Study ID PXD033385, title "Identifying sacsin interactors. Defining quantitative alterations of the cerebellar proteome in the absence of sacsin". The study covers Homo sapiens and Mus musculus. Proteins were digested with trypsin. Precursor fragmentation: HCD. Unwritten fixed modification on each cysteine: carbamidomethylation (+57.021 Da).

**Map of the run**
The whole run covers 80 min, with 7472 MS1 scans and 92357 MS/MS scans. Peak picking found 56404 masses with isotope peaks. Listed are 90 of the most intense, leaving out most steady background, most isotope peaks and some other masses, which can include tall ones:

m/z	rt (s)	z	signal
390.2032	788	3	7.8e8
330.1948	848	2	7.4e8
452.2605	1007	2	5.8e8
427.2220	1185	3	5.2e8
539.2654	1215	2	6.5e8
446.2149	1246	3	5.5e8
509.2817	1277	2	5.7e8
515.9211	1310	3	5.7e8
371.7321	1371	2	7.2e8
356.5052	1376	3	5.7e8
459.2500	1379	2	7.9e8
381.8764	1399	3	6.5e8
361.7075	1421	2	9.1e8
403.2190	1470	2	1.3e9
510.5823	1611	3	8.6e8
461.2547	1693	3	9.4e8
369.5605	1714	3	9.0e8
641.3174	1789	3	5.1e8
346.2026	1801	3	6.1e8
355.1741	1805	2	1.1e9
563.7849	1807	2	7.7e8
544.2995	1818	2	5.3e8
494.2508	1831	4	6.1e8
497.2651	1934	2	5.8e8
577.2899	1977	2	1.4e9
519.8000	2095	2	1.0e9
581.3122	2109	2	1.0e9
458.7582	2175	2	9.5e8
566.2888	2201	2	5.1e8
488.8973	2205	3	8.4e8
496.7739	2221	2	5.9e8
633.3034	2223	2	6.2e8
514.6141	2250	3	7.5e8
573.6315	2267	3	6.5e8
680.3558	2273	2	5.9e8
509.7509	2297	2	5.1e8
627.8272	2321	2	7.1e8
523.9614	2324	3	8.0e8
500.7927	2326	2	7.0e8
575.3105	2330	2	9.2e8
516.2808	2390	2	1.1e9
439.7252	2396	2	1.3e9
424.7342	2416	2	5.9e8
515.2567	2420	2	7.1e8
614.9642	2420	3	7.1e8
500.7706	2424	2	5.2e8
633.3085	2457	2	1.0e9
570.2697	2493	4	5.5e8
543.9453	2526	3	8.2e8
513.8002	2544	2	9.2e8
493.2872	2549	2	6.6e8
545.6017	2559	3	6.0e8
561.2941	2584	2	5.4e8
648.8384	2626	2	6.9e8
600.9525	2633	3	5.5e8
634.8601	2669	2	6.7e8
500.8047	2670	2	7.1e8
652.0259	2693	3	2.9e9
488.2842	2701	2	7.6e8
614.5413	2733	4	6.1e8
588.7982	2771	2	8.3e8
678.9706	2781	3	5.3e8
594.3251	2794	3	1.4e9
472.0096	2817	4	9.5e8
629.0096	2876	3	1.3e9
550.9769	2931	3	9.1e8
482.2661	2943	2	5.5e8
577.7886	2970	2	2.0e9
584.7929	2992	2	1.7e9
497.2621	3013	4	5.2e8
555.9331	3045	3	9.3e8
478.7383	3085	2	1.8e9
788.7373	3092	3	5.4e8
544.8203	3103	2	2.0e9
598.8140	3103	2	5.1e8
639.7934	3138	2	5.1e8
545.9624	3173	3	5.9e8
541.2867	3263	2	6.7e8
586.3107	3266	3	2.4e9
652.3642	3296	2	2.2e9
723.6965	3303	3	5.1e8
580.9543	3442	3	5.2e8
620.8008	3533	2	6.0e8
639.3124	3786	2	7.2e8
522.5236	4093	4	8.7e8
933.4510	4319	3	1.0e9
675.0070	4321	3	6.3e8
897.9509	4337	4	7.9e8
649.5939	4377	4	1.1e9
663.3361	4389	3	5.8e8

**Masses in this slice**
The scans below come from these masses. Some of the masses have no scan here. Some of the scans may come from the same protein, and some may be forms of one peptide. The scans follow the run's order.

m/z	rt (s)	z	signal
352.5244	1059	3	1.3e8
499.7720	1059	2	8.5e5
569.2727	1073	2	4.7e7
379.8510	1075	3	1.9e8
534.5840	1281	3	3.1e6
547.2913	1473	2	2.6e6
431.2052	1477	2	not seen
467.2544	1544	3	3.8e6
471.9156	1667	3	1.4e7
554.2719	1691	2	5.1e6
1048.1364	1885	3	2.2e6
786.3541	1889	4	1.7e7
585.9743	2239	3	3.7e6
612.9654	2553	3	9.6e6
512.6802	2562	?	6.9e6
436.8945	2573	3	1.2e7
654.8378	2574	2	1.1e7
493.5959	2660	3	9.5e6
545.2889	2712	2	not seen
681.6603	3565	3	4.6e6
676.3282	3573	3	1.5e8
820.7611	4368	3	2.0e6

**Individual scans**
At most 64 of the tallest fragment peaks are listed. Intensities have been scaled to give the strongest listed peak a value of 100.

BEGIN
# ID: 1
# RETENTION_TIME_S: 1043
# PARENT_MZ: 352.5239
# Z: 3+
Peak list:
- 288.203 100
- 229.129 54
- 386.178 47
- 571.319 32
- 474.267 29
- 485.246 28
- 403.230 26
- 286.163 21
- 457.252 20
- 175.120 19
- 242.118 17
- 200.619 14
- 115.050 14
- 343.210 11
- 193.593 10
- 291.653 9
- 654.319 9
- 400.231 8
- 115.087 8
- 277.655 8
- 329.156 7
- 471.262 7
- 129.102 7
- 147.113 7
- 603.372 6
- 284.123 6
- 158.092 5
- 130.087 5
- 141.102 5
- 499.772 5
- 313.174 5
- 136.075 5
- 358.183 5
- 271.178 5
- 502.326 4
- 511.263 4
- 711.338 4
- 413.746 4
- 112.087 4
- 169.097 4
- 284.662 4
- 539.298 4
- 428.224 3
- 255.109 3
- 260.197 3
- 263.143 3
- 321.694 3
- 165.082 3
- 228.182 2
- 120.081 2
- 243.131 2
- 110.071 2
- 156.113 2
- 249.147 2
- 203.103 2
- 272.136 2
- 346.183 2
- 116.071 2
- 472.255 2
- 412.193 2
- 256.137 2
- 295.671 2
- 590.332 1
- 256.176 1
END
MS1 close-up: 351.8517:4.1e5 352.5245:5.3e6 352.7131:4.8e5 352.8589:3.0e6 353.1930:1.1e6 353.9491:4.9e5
Call: GGDRVPADLR
Reliability: fair, 80%
Also possible: GGDRVPADIR (speculative, 15%)
Leucine and isoleucine cannot be told apart here.
Explained peaks (first sequence): imm. R-17 = 112.087 | b2 = 115.050 | internal PA-28 = 141.102 | y1-17 = 158.092 | internal PA = 169.097 | y1 = 175.120 | b4(2+) = 193.593 | internal RV-28 = 228.182 | internal RV = 256.176 | y2-17 = 271.178 | internal DR = 272.136 | internal PAD = 284.123 | y5(2+) = 286.163 | y2 = 288.203 | b6(2+) = 291.653 | internal GDR = 329.156 | a4 = 358.183 | b4 = 386.178 | y3 = 403.230 | y7(2+) = 413.746 | internal GDRV = 428.224 | a5 = 457.252 | y8(2+) = 471.262 | y4 = 474.267 | b5 = 485.246 | y9(2+) = 499.772 | y5 = 571.319

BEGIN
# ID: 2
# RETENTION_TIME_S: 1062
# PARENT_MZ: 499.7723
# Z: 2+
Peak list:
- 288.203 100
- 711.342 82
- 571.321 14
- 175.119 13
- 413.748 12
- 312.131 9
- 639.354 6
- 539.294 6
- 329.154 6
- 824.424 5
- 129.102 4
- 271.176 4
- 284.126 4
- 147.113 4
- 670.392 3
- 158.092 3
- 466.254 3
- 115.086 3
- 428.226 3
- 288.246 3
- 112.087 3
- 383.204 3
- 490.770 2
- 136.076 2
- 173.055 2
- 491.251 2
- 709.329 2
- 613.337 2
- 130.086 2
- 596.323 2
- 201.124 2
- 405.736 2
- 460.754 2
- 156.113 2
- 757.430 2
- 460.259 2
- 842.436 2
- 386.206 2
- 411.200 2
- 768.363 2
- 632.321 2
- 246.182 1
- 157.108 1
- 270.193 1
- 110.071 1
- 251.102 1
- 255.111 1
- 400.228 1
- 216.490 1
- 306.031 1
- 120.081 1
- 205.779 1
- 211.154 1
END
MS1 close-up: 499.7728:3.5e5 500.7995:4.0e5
Call: GDRVPADLR
Reliability: tentative, 50%
Also possible: GDRVPADIR (tentative, 50%)
Leucine and isoleucine cannot be told apart here.
Explained peaks (first sequence): imm. R-17 = 112.087 | y1-18 = 157.108 | y1-17 = 158.092 | b2 = 173.055 | y1 = 175.119 | y2-18 = 270.193 | y2-17 = 271.176 | internal PAD = 284.126 | y2 = 288.203 | b3-17 = 312.131 | b3 = 329.154 | y3-17 = 386.206 | a4 = 400.228 | b4-17 = 411.200 | y7(2+) = 413.748 | b4 = 428.226 | prec-18(2+) = 490.770 | y5 = 571.321 | b6 = 596.323 | y6 = 670.392 | b7 = 711.342 | b8 = 824.424

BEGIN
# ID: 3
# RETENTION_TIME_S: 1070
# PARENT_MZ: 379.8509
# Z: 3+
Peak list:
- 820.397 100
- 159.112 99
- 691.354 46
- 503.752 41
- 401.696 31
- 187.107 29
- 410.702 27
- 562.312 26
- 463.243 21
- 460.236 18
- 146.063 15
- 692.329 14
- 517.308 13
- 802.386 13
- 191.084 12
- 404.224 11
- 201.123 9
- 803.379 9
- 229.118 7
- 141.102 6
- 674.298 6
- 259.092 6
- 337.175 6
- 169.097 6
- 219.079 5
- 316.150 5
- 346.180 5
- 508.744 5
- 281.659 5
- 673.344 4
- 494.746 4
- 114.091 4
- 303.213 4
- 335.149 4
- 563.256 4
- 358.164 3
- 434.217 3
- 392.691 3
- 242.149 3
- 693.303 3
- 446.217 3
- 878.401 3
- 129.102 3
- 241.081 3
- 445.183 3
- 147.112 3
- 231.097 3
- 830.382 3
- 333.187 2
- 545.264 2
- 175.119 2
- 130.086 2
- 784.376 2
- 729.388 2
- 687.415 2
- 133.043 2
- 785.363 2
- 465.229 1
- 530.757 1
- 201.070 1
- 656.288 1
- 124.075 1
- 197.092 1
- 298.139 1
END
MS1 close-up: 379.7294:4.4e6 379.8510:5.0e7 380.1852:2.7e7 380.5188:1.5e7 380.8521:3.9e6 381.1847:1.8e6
Call: MSVEEVCRK
Reliability: firm, 99%
Also possible: n/a
Explained peaks: y1-18 = 129.102 | y1-17 = 130.086 | imm. C(cam) = 133.043 | y1 = 147.112 | internal SV-28 = 159.112 | internal SV-18 = 169.097 | internal SV = 187.107 | a2 = 191.084 | b2-18 = 201.070 | internal VE-28 = 201.123 | b2 = 219.079 | internal VE = 229.118 | internal EE-28 = 231.097 | internal EE-18 = 241.081 | internal EE = 259.092 | y4(2+) = 281.659 | internal SVE-18 = 298.139 | y2 = 303.213 | internal SVE = 316.150 | y5-18(2+) = 337.175 | y5(2+) = 346.180 | y6-18(2+) = 401.696 | y6(2+) = 410.702 | y3-17 = 446.217 | y7(2+) = 460.236 | y3 = 463.243 | y8-18(2+) = 494.746 | y8(2+) = 503.752 | y4 = 562.312 | y5-18 = 673.344 | y5 = 691.354 | y6-18 = 802.386 | y6 = 820.397

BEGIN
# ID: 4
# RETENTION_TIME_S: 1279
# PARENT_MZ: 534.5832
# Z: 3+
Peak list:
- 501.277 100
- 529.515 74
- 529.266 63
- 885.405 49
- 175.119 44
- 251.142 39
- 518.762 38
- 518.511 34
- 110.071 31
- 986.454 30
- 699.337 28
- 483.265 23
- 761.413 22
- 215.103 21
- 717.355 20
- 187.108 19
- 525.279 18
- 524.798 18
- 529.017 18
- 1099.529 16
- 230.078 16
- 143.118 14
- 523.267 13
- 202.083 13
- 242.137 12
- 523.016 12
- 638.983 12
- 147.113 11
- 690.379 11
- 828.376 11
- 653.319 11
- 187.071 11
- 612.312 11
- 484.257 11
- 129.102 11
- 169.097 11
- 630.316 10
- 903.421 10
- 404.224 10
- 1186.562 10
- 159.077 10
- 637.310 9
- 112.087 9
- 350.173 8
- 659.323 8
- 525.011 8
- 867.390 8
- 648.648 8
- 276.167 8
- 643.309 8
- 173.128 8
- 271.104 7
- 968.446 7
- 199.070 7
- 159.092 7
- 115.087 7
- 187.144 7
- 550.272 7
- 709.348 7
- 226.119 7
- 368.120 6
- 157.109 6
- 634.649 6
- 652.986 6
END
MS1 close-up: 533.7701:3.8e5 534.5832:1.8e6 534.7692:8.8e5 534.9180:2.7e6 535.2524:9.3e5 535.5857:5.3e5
Call: VDNSSLTGES[-18.0106]EPQTR
Reliability: tentative, 45%
Also possible: VDNSSLTGE[-18.0106]SEPQTR (speculative, 35%); VDNSSLTGESE[-18.0106]PQTR (speculative, 5%)
Same sequence; the site is what is uncertain.
Explained peaks (first sequence): imm. R-17 = 112.087 | y1-18 = 157.109 | internal TG = 159.077 | y1 = 175.119 | internal GE = 187.071 | a2 = 187.108 | internal ES[-18.0106] = 199.070 | internal NS = 202.083 | b2 = 215.103 | internal PQ = 226.119 | internal DN = 230.078 | y4-18(2+) = 242.137 | y4(2+) = 251.142 | y2 = 276.167 | y6(2+) = 350.173 | y3 = 404.224 | y4-18 = 483.265 | y4-17 = 484.257 | y4 = 501.277 | y10(2+) = 550.272 | y5-18 = 612.312 | y5 = 630.316 | y12(2+) = 637.310 | y6 = 699.337 | b7 = 717.355 | y7 = 828.376 | y8-18 = 867.390 | y8 = 885.405 | b9 = 903.421 | y9-18 = 968.446 | y9 = 986.454 | y10 = 1099.529 | y11 = 1186.562

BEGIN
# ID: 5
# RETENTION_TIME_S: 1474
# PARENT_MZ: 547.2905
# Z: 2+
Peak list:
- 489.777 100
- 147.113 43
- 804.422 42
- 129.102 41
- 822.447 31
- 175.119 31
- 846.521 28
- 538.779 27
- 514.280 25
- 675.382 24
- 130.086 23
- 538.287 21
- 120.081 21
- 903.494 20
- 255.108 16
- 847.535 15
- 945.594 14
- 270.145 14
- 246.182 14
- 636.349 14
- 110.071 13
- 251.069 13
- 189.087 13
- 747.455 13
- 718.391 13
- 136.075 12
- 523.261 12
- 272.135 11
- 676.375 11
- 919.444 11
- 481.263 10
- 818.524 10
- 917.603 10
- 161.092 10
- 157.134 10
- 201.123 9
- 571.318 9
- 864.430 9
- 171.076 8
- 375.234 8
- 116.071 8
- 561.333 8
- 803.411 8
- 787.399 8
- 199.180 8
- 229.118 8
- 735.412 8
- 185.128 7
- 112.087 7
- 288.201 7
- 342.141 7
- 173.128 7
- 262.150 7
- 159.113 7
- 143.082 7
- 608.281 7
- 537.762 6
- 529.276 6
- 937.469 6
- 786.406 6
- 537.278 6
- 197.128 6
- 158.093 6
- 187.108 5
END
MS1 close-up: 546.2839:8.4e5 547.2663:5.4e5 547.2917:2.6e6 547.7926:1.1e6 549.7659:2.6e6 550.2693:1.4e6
Call: DRSVLFSNR
Reliability: firm, 99%
Also possible: n/a
Explained peaks: imm. R-17 = 112.087 | imm. F = 120.081 | y1-17 = 158.093 | internal SV-28 = 159.113 | y1 = 175.119 | internal SV = 187.108 | b2-17 = 255.108 | b2 = 272.135 | b3-17 = 342.141 | y8-17(2+) = 481.263 | y8(2+) = 489.777 | y4 = 523.261 | prec-18(2+) = 538.287 | prec-17(2+) = 538.779 | b5 = 571.318 | y5 = 636.349 | b6 = 718.391 | y6 = 735.412 | y7 = 822.447

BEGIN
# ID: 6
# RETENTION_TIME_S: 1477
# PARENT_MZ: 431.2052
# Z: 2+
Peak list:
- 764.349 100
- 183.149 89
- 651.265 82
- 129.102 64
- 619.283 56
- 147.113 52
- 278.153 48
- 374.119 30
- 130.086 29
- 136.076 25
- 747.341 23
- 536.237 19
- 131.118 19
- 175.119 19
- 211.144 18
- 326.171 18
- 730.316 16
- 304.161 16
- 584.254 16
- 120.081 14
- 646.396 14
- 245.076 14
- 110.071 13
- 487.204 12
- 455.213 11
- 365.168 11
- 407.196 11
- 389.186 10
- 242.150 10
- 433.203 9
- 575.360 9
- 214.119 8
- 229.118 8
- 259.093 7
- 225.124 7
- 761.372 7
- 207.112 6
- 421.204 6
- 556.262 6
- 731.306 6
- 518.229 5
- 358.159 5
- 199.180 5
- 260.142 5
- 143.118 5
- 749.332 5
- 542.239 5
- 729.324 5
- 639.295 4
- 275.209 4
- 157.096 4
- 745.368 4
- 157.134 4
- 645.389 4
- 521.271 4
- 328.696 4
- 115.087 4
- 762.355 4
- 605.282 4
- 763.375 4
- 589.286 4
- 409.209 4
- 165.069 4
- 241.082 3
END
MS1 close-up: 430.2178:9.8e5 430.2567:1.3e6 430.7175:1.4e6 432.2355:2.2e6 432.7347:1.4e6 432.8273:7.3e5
Call: PLDEEMK
Reliability: firm, 99%
Also possible: n/a
Explained peaks: y1-18 = 129.102 | y1-17 = 130.086 | y1 = 147.113 | a2 = 183.149 | b2 = 211.144 | internal LD = 229.118 | internal EE-18 = 241.082 | internal DE = 245.076 | internal EE = 259.093 | y2-18 = 260.142 | y2 = 278.153 | b3 = 326.171 | internal LDE = 358.159 | internal DEE = 374.119 | y3-18 = 389.186 | y3 = 407.196 | b4 = 455.213 | internal LDEE = 487.204 | y4-18 = 518.229 | y4 = 536.237 | a5 = 556.262 | b5 = 584.254 | y5 = 651.265 | y6 = 764.349

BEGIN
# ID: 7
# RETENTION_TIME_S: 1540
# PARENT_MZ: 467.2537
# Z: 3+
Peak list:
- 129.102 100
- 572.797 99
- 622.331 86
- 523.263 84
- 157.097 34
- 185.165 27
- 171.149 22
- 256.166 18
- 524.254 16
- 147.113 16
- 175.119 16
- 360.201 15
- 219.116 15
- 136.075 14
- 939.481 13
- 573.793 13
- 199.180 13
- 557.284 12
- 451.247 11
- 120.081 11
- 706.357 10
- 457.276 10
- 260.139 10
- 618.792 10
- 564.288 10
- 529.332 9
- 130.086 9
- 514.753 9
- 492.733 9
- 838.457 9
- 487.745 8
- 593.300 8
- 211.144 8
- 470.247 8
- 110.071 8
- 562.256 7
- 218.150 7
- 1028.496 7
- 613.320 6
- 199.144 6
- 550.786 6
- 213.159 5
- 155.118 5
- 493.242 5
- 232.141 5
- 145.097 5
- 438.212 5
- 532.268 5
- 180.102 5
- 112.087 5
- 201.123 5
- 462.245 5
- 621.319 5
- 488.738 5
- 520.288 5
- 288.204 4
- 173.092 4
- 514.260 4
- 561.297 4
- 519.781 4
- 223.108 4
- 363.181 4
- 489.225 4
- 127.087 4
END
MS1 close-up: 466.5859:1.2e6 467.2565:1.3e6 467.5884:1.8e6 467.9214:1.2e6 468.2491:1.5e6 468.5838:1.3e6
Call: GVVVAT[-18.0106]GDRTVMGR
Reliability: tentative, 60%
Also possible: GVVVATGD[-18.0106]RTVMGR (speculative, 25%); GVVVATGDRT[-18.0106]VMGR (speculative, 5%)
Same sequence; the site is what is uncertain.
Explained peaks (first sequence): imm. R-17 = 112.087 | a2 = 129.102 | b2 = 157.097 | internal VV-28 = 171.149 | y1 = 175.119 | internal VV = 199.144 | internal TV = 201.123 | y2 = 232.141 | b3 = 256.166 | y6(2+) = 360.201 | y3 = 363.181 | y4 = 462.245 | y9(2+) = 487.745 | y10-18(2+) = 514.260 | y10-17(2+) = 514.753 | y10(2+) = 523.263 | y11-17(2+) = 564.288 | y11(2+) = 572.797 | b13(2+) = 613.320 | y12(2+) = 622.331 | y10-17 = 1028.496

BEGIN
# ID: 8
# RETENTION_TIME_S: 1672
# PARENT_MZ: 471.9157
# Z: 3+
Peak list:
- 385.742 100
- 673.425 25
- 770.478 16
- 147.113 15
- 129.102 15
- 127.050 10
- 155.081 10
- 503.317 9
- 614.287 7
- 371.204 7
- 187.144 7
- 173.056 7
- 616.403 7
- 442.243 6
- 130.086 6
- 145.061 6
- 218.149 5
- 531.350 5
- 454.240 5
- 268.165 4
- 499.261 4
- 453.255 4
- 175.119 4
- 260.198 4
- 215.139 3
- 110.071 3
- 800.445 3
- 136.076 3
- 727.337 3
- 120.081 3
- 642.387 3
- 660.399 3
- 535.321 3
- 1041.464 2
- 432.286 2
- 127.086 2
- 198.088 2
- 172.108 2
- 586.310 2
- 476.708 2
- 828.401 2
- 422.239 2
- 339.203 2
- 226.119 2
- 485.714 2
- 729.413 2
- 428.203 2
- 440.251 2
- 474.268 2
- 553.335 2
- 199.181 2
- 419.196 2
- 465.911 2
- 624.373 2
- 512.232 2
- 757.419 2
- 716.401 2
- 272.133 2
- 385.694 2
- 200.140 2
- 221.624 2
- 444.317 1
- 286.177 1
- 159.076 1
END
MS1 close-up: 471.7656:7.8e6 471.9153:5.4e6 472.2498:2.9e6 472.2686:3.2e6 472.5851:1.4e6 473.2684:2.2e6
Call: RDVAGDASE[-18.0106]SALLK
Reliability: tentative, 55%
Also possible: RDVAGDAS[-18.0106]ESALLK (speculative, 30%)
Same sequence; the site is what is uncertain.
Explained peaks (first sequence): y1-18 = 129.102 | y1-17 = 130.086 | y1 = 147.113 | y3(2+) = 187.144 | b4(2+) = 221.624 | y2 = 260.198 | b2 = 272.133 | b3 = 371.204 | b4 = 442.243 | y4 = 444.317 | prec-18(3+) = 465.911 | b10-18(2+) = 476.708 | b10(2+) = 485.714 | b5 = 499.261 | b11-18(2+) = 512.232 | y5 = 531.350 | b6 = 614.287 | y6-18 = 624.373 | y6 = 642.387 | y7 = 729.413 | y8 = 800.445 | b11 = 1041.464

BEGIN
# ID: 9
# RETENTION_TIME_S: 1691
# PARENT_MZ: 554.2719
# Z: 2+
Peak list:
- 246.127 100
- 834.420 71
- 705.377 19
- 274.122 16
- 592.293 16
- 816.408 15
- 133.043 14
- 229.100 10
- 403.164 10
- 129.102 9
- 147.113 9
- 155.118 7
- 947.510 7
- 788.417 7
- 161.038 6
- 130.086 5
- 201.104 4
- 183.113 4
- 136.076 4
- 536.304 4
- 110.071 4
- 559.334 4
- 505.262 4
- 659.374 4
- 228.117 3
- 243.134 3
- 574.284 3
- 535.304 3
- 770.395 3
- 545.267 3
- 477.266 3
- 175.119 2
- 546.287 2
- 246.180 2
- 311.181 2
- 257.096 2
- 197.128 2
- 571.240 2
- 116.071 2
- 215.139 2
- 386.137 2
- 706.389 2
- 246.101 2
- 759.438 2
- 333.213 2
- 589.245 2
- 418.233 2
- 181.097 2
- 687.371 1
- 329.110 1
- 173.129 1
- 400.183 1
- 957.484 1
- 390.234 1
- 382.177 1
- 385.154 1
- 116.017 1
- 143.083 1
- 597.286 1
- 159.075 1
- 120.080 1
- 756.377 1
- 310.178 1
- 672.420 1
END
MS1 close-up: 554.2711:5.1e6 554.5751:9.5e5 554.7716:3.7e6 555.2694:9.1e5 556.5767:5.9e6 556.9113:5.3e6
Call: CIELSS[+27.9949]GSVK
Reliability: tentative, 45%
Also possible: CIELS[+27.9949]SGSVK (tentative, 45%)
Same sequence; the site is what is uncertain.
Explained peaks (first sequence): y1-18 = 129.102 | y1-17 = 130.086 | a1 = 133.043 | y1 = 147.113 | internal IE-28 = 215.139 | internal IE = 243.134 | a2 = 246.127 | y2 = 246.180 | b2 = 274.122 | y3 = 333.213 | b3-18 = 385.154 | y4 = 390.234 | b3 = 403.164 | y5 = 505.262 | prec-18(2+) = 545.267 | y6-18 = 574.284 | y6 = 592.293 | y7-18 = 687.371 | y7 = 705.377 | y8-18 = 816.408 | y8 = 834.420 | y9 = 947.510

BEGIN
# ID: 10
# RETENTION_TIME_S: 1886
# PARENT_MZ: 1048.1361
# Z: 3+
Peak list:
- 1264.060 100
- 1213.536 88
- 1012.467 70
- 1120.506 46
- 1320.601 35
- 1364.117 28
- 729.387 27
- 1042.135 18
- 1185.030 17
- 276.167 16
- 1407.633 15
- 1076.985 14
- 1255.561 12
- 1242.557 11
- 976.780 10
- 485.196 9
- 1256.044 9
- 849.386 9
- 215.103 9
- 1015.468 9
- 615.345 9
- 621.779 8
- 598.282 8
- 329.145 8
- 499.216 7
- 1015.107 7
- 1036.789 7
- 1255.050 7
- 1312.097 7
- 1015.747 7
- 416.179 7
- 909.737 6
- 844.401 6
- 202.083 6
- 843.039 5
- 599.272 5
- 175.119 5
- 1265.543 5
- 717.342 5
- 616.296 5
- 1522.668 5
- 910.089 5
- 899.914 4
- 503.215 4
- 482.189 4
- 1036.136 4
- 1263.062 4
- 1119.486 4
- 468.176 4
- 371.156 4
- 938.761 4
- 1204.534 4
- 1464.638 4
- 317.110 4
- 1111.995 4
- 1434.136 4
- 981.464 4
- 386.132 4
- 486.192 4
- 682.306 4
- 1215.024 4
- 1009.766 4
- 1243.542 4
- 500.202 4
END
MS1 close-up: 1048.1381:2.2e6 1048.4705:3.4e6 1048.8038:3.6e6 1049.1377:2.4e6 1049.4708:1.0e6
Call: VDNSSLTGESEPQTRSPDCTHDNPLETR
Reliability: firm, 99%
Also possible: n/a
Explained peaks: y1 = 175.119 | internal NS = 202.083 | b2 = 215.103 | y2 = 276.167 | internal DNS = 317.110 | b3 = 329.145 | b4 = 416.179 | b5-18 = 485.196 | b5 = 503.215 | b6-18 = 598.282 | b6-17 = 599.272 | y5 = 615.345 | b6 = 616.296 | y10(2+) = 621.779 | b7 = 717.342 | y6 = 729.387 | y14(2+) = 849.386 | y15(2+) = 899.914 | y25(3+) = 938.761 | y8 = 981.464 | y17(2+) = 1012.467 | prec-18(3+) = 1042.135 | y18(2+) = 1076.985 | y19-17(2+) = 1111.995 | b11 = 1119.486 | y19(2+) = 1120.506 | y20(2+) = 1185.030 | y21-18(2+) = 1204.534 | y21(2+) = 1213.536 | y10 = 1242.557 | y22-18(2+) = 1255.050 | y22-17(2+) = 1255.561 | y22(2+) = 1264.060 | y23-17(2+) = 1312.097 | y23(2+) = 1320.601 | y24(2+) = 1364.117 | y25(2+) = 1407.633 | b26(2+) = 1434.136 | y26(2+) = 1464.638

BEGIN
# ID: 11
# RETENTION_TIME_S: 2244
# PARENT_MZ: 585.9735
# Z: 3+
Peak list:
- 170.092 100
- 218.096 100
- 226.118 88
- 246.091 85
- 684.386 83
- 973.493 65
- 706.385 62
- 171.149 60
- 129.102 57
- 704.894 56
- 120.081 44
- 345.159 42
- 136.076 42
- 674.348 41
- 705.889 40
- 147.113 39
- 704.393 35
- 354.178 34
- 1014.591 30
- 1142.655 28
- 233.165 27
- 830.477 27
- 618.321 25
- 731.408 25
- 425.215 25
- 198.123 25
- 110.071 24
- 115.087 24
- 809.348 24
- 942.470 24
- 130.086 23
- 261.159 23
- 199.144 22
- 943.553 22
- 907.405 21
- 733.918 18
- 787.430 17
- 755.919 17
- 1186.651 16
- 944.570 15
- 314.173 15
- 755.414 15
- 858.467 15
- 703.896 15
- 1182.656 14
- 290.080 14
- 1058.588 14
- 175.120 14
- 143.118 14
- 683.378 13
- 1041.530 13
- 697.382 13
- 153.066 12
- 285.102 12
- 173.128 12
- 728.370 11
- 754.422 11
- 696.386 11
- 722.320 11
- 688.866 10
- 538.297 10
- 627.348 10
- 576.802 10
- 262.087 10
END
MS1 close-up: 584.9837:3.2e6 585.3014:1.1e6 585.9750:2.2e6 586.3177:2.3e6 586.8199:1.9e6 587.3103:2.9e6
Call: [+27.9949]-NM[+15.9949]VPQQALVIREGEK
Reliability: good, 90%
Also possible: n/a
Explained peaks: y1-18 = 129.102 | y1-17 = 130.086 | y1 = 147.113 | a2 = 262.087 | b2 = 290.080 | y5 = 618.321 | y11-17(2+) = 627.348 | y12(2+) = 684.386 | y6 = 731.408 | y13(2+) = 733.918 | y7 = 830.477 | y8 = 943.553 | y9 = 1014.591 | y10 = 1142.655

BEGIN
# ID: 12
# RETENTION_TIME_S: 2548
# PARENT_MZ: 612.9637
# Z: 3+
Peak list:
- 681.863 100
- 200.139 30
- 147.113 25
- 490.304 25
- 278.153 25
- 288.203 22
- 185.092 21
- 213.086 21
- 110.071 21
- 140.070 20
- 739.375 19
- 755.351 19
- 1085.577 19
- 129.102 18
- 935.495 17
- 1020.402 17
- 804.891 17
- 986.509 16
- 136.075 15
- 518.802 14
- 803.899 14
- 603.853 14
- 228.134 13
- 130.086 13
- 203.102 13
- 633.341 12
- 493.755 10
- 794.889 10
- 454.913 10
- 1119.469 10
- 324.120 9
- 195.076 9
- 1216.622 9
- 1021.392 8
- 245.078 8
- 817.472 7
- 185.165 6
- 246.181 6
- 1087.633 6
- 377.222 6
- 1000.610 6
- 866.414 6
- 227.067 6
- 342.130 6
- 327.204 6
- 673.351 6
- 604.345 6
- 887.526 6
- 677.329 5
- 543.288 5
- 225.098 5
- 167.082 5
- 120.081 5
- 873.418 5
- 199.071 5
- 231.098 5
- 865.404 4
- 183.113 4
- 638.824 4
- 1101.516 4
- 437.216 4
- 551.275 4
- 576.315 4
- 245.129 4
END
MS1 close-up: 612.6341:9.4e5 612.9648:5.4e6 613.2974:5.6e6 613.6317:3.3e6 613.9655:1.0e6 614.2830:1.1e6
Call: ETEDPNDNRYLLVMK
Reliability: firm, 99%
Also possible: n/a
Explained peaks: y1-18 = 129.102 | y1-17 = 130.086 | imm. Y = 136.075 | y1 = 147.113 | a2 = 203.102 | b2-18 = 213.086 | internal ED-18 = 227.067 | b2 = 231.098 | internal ED = 245.078 | y2 = 278.153 | b3-18 = 342.130 | y3 = 377.222 | y4 = 490.304 | y8(2+) = 518.802 | y9(2+) = 576.315 | y10(2+) = 633.341 | y11-17(2+) = 673.351 | y11(2+) = 681.863 | y12(2+) = 739.375 | y13-18(2+) = 794.889 | y13(2+) = 803.899

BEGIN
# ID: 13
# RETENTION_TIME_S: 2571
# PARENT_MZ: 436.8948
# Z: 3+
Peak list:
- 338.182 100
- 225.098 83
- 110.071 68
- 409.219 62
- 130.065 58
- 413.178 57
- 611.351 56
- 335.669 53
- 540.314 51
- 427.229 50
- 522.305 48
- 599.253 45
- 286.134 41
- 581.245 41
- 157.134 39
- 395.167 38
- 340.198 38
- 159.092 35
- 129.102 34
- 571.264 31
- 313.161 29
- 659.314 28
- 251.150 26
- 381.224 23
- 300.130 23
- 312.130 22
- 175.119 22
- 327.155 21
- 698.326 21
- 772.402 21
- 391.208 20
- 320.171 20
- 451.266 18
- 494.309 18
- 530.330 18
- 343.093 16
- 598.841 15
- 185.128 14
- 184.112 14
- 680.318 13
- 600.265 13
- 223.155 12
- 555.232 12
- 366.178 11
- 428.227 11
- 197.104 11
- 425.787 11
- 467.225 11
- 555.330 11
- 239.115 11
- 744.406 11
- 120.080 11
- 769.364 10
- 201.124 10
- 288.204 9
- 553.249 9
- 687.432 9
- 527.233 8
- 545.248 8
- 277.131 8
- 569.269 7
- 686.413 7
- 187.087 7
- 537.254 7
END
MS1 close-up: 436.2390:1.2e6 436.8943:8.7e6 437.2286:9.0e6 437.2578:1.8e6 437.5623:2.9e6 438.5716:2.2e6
Call: SSHTWVALSHIA
Reliability: firm, 99%
Also possible: n/a
Explained peaks: imm. H = 110.071 | imm. W = 159.092 | y2-18 = 185.128 | internal SH-28 = 197.104 | internal LS = 201.124 | internal HI-28 = 223.155 | internal SH = 225.098 | internal HT = 239.115 | internal HI = 251.150 | b5(2+) = 300.130 | b3 = 312.130 | internal LSH-18 = 320.171 | internal LSH = 338.182 | y3 = 340.198 | b4-18 = 395.167 | y4-18 = 409.219 | b4 = 413.178 | y4 = 427.229 | internal LSHI = 451.266 | y5-18 = 522.305 | y5 = 540.314 | a5 = 571.264 | b5-18 = 581.245 | b5 = 599.253 | y6 = 611.351 | b6-18 = 680.318 | b6 = 698.326 | b7 = 769.364

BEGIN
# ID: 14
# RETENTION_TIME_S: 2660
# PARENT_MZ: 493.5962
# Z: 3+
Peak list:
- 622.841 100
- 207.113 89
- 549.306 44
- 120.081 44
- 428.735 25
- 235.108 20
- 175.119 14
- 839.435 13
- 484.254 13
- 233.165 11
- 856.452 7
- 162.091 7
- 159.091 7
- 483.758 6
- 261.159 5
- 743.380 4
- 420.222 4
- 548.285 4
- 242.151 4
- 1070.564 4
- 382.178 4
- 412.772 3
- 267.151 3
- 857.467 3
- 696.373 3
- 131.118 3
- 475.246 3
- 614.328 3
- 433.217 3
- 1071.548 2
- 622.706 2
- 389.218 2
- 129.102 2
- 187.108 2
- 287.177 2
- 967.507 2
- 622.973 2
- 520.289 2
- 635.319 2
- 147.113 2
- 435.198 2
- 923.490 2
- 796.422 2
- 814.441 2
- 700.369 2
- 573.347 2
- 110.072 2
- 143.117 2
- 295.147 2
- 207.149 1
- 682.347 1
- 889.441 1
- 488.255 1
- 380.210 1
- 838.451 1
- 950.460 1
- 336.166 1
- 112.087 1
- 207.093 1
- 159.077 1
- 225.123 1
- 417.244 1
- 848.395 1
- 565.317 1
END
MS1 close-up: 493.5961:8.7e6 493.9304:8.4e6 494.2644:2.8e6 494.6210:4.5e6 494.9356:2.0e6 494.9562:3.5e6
Call: SFFLQPGERLER
Reliability: firm, 99%
Also possible: n/a
Explained peaks: imm. R-17 = 112.087 | imm. F = 120.081 | y1 = 175.119 | a2 = 207.113 | internal FL-28 = 233.165 | b2 = 235.108 | internal LQ = 242.151 | internal FL = 261.159 | y4(2+) = 287.177 | y6(2+) = 380.210 | b3 = 382.178 | internal FLQ = 389.218 | y3 = 417.244 | y7-17(2+) = 420.222 | y7(2+) = 428.735 | y8-18(2+) = 483.758 | y8-17(2+) = 484.254 | y9(2+) = 549.306 | y4 = 573.347 | y10-17(2+) = 614.328 | y10(2+) = 622.841 | internal PGERLE = 682.347 | y11(2+) = 696.373 | y7-18 = 838.451 | y7-17 = 839.435

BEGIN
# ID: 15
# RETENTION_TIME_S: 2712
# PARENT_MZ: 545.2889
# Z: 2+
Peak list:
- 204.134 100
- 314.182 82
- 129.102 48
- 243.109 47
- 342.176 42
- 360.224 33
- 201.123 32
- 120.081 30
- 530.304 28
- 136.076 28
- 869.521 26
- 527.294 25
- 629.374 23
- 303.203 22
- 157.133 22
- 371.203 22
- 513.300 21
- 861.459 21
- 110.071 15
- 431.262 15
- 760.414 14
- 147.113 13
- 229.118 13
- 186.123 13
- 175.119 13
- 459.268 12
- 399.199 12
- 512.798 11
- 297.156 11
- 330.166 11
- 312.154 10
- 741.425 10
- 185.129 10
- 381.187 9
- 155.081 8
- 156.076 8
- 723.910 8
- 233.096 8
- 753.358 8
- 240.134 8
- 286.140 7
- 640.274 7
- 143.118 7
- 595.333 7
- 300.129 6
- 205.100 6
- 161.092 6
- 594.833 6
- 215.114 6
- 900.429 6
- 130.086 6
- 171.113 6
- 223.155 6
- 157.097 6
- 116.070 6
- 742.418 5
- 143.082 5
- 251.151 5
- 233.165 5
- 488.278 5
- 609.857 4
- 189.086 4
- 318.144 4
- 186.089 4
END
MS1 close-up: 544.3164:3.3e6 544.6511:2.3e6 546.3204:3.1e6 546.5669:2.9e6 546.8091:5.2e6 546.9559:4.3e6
Call: DITMVAGGLGR
Reliability: firm, 99%
Also possible: n/a
Explained peaks: y1 = 175.119 | a2 = 201.123 | y2-17 = 215.114 | b2 = 229.118 | b3-18 = 312.154 | b3 = 330.166 | y5 = 459.268 | y6 = 530.304 | y7 = 629.374 | y8 = 760.414 | y9 = 861.459

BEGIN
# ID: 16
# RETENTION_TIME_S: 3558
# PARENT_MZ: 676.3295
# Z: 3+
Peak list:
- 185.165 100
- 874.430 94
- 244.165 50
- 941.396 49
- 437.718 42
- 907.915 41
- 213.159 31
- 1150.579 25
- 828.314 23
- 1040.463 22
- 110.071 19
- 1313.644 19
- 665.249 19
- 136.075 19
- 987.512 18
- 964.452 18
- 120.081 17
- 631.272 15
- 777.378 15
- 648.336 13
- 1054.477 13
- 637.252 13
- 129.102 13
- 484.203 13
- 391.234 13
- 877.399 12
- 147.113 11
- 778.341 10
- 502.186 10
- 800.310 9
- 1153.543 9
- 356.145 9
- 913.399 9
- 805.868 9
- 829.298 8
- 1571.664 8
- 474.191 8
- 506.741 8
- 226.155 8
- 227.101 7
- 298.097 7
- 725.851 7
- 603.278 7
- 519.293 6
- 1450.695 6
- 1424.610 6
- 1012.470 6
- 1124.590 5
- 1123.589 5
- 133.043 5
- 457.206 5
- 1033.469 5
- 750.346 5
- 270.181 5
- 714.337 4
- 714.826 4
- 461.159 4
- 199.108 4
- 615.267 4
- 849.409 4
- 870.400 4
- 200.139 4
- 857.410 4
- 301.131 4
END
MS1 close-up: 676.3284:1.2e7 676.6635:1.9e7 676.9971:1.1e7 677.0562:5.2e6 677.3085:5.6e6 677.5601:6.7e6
Call: VLGFCHYYLPEEQFPK
Reliability: firm, 99%
Also possible: n/a
Explained peaks: imm. H = 110.071 | imm. F = 120.081 | y1-18 = 129.102 | imm. C(cam) = 133.043 | imm. Y = 136.075 | y1 = 147.113 | a2 = 185.165 | internal PE-28 = 199.108 | b2 = 213.159 | y2-18 = 226.155 | internal PE = 227.101 | y2 = 244.165 | b3 = 270.181 | internal CH = 298.097 | internal HY = 301.131 | internal PEE = 356.145 | y3 = 391.234 | y7(2+) = 437.718 | internal CHY = 461.159 | internal PEEQ = 484.203 | internal GFCH = 502.186 | y4 = 519.293 | internal PEEQF = 631.272 | y5 = 648.336 | b6 = 714.337 | y11(2+) = 725.851 | y6 = 777.378 | y12(2+) = 805.868 | a7 = 849.409 | y7-17 = 857.410 | y13-18(2+) = 870.400 | y7 = 874.430 | b7 = 877.399 | y14(2+) = 907.915 | y15(2+) = 964.452 | y8 = 987.512 | a8 = 1012.470 | b8 = 1040.463 | y9 = 1150.579 | b9 = 1153.543 | y10 = 1313.644 | y11 = 1450.695

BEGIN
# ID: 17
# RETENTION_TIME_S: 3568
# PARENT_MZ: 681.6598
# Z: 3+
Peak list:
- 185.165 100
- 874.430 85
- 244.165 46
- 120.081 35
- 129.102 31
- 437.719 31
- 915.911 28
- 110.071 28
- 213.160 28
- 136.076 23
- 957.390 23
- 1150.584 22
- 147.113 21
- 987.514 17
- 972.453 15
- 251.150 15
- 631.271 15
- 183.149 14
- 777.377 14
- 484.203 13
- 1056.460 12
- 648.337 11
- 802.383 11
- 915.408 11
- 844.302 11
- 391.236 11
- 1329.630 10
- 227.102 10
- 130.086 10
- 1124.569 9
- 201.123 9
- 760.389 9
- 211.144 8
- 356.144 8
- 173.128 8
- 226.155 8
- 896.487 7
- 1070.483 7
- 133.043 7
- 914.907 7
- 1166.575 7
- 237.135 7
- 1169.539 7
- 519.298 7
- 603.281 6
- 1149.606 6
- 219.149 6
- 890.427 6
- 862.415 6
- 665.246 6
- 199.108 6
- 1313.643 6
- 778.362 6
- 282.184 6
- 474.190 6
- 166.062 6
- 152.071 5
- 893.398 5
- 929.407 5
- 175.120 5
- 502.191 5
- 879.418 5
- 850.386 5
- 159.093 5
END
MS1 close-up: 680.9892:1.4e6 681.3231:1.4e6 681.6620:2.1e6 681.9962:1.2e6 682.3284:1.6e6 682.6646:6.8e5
Relative to scan 16, this peptide measures about 15.99 Da heavier. The peaks in common include that scan's y4, y5, y6, y7, y7(2+), y8, y9 and y10. Moved by the same mass, divided by the ion's charge: scan 16's b7 to 893.398, b8 to 1056.460, b9 to 1169.539, y14(2+) to 915.911, y15(2+) to 972.453.
Call: VLGFCH[+15.9949]YYLPEEQFPK
Reliability: fair, 70%
Also possible: n/a
Explained peaks: imm. H = 110.071 | imm. F = 120.081 | y1-18 = 129.102 | y1-17 = 130.086 | imm. C(cam) = 133.043 | imm. Y = 136.076 | y1 = 147.113 | internal LP-28 = 183.149 | a2 = 185.165 | internal PE-28 = 199.108 | internal LP = 211.144 | b2 = 213.160 | y2-18 = 226.155 | internal PE = 227.102 | y2 = 244.165 | internal PEE = 356.144 | y3 = 391.236 | y7(2+) = 437.719 | internal PEEQ = 484.203 | y4 = 519.298 | internal PEEQF = 631.271 | y5 = 648.337 | y6 = 777.377 | y7 = 874.430 | b7 = 893.398 | y14(2+) = 915.911 | y15(2+) = 972.453 | y8 = 987.514 | b8 = 1056.460 | y9 = 1150.584 | b9 = 1169.539 | y10 = 1313.643

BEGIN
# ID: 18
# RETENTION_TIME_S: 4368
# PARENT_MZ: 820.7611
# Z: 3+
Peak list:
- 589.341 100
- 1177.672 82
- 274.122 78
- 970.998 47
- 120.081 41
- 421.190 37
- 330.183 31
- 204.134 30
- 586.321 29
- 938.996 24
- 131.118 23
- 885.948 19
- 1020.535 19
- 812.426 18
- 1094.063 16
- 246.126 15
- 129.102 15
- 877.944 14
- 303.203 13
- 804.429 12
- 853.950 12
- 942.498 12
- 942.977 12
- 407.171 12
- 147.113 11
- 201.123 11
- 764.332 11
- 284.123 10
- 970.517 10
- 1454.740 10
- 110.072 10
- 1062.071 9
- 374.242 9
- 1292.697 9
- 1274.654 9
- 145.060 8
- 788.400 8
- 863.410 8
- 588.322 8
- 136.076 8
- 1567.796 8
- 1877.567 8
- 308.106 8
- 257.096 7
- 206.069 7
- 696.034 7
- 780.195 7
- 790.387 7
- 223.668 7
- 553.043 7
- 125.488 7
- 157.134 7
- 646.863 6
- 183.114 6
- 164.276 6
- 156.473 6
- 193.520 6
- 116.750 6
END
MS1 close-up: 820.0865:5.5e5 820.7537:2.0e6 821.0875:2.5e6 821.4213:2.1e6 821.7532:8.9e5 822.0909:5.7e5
Call: LCFVGLM[+15.9949]SMIDPPRAAVPDAVGK
Reliability: good, 85%
Also possible: LCFVGLMSM[+15.9949]IDPPRAAVPDAVGK (speculative, 5%)
Same sequence; the site is what is uncertain.
Explained peaks (first sequence): imm. F = 120.081 | y1-18 = 129.102 | y1 = 147.113 | y2 = 204.134 | a2 = 246.126 | b2 = 274.122 | internal PDA = 284.123 | y3 = 303.203 | internal CF = 308.106 | y4 = 374.242 | b3 = 421.190 | y6 = 586.321 | y12(2+) = 589.341 | y16(2+) = 812.426 | y17-64(2+) = 853.950 | y17(2+) = 885.948 | y19-64(2+) = 938.996 | y18(2+) = 942.498 | y19(2+) = 970.998 | y20(2+) = 1020.535 | y21-64(2+) = 1062.071 | y21(2+) = 1094.063 | y12 = 1177.672 | y13 = 1292.697

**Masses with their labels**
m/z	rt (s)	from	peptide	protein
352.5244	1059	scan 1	GGDRVPADLR (I or L uncertain)	Atp1a3 (or a close relative)
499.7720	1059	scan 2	GDRVPADLR (I or L uncertain)	Atp1a3 (or a close relative)
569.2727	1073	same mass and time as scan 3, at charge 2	MSVEEVCRK	Atp1a3
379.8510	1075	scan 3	MSVEEVCRK	Atp1a3
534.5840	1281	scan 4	VDNSSLTGES[-18.0106]EPQTR (site uncertain)	Atp1a3 (or a close relative)
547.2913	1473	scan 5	DRSVLFSNR	Ttc1
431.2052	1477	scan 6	PLDEEMK	Atp1a3
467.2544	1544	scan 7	GVVVAT[-18.0106]GDRTVMGR (site uncertain)	Atp1a3
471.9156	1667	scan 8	RDVAGDASE[-18.0106]SALLK (site uncertain)	Atp1a3
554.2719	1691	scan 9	CIELSS[+27.9949]GSVK (site uncertain)	Atp1a3
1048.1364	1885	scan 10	VDNSSLTGESEPQTRSPDCTHDNPLETR	Atp1a3
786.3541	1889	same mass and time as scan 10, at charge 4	VDNSSLTGESEPQTRSPDCTHDNPLETR	Atp1a3
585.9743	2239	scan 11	[+27.9949]-NM[+15.9949]VPQQALVIREGEK	Atp1a3 (or a close relative)
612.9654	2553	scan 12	ETEDPNDNRYLLVMK	Atp1a3
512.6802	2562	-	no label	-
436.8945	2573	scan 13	SSHTWVALSHIA	Atp1a3
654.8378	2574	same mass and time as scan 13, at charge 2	SSHTWVALSHIA	Atp1a3
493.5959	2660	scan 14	SFFLQPGERLER	Mvp
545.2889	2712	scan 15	DITMVAGGLGR	Atp6ap1
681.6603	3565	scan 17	VLGFCH[+15.9949]YYLPEEQFPK (uncertain)	Atp1a3, if the peptide is right
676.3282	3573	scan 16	VLGFCHYYLPEEQFPK	Atp1a3
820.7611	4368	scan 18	LCFVGLM[+15.9949]SMIDPPRAAVPDAVGK (site uncertain)	Atp1a3 (or a close relative)

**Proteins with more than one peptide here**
- Scans 1, 2, 3, 4, 6, 7, 8, 9, 10, 11, 12, 13, 16 and 18: 14 peptides of Sodium/potassium-transporting ATPase subunit alpha-3 (Atp1a3, Q6PIC6). These scans cover residues 36-44, 153-167, 185-194, 203-230, 246-259, 404-415, 435-458, 484-498, 519-525, 542-557 and 573-595 of its 1013 residues. 5 of the peptides could also come from a close relative. Scan 17 may belong here too.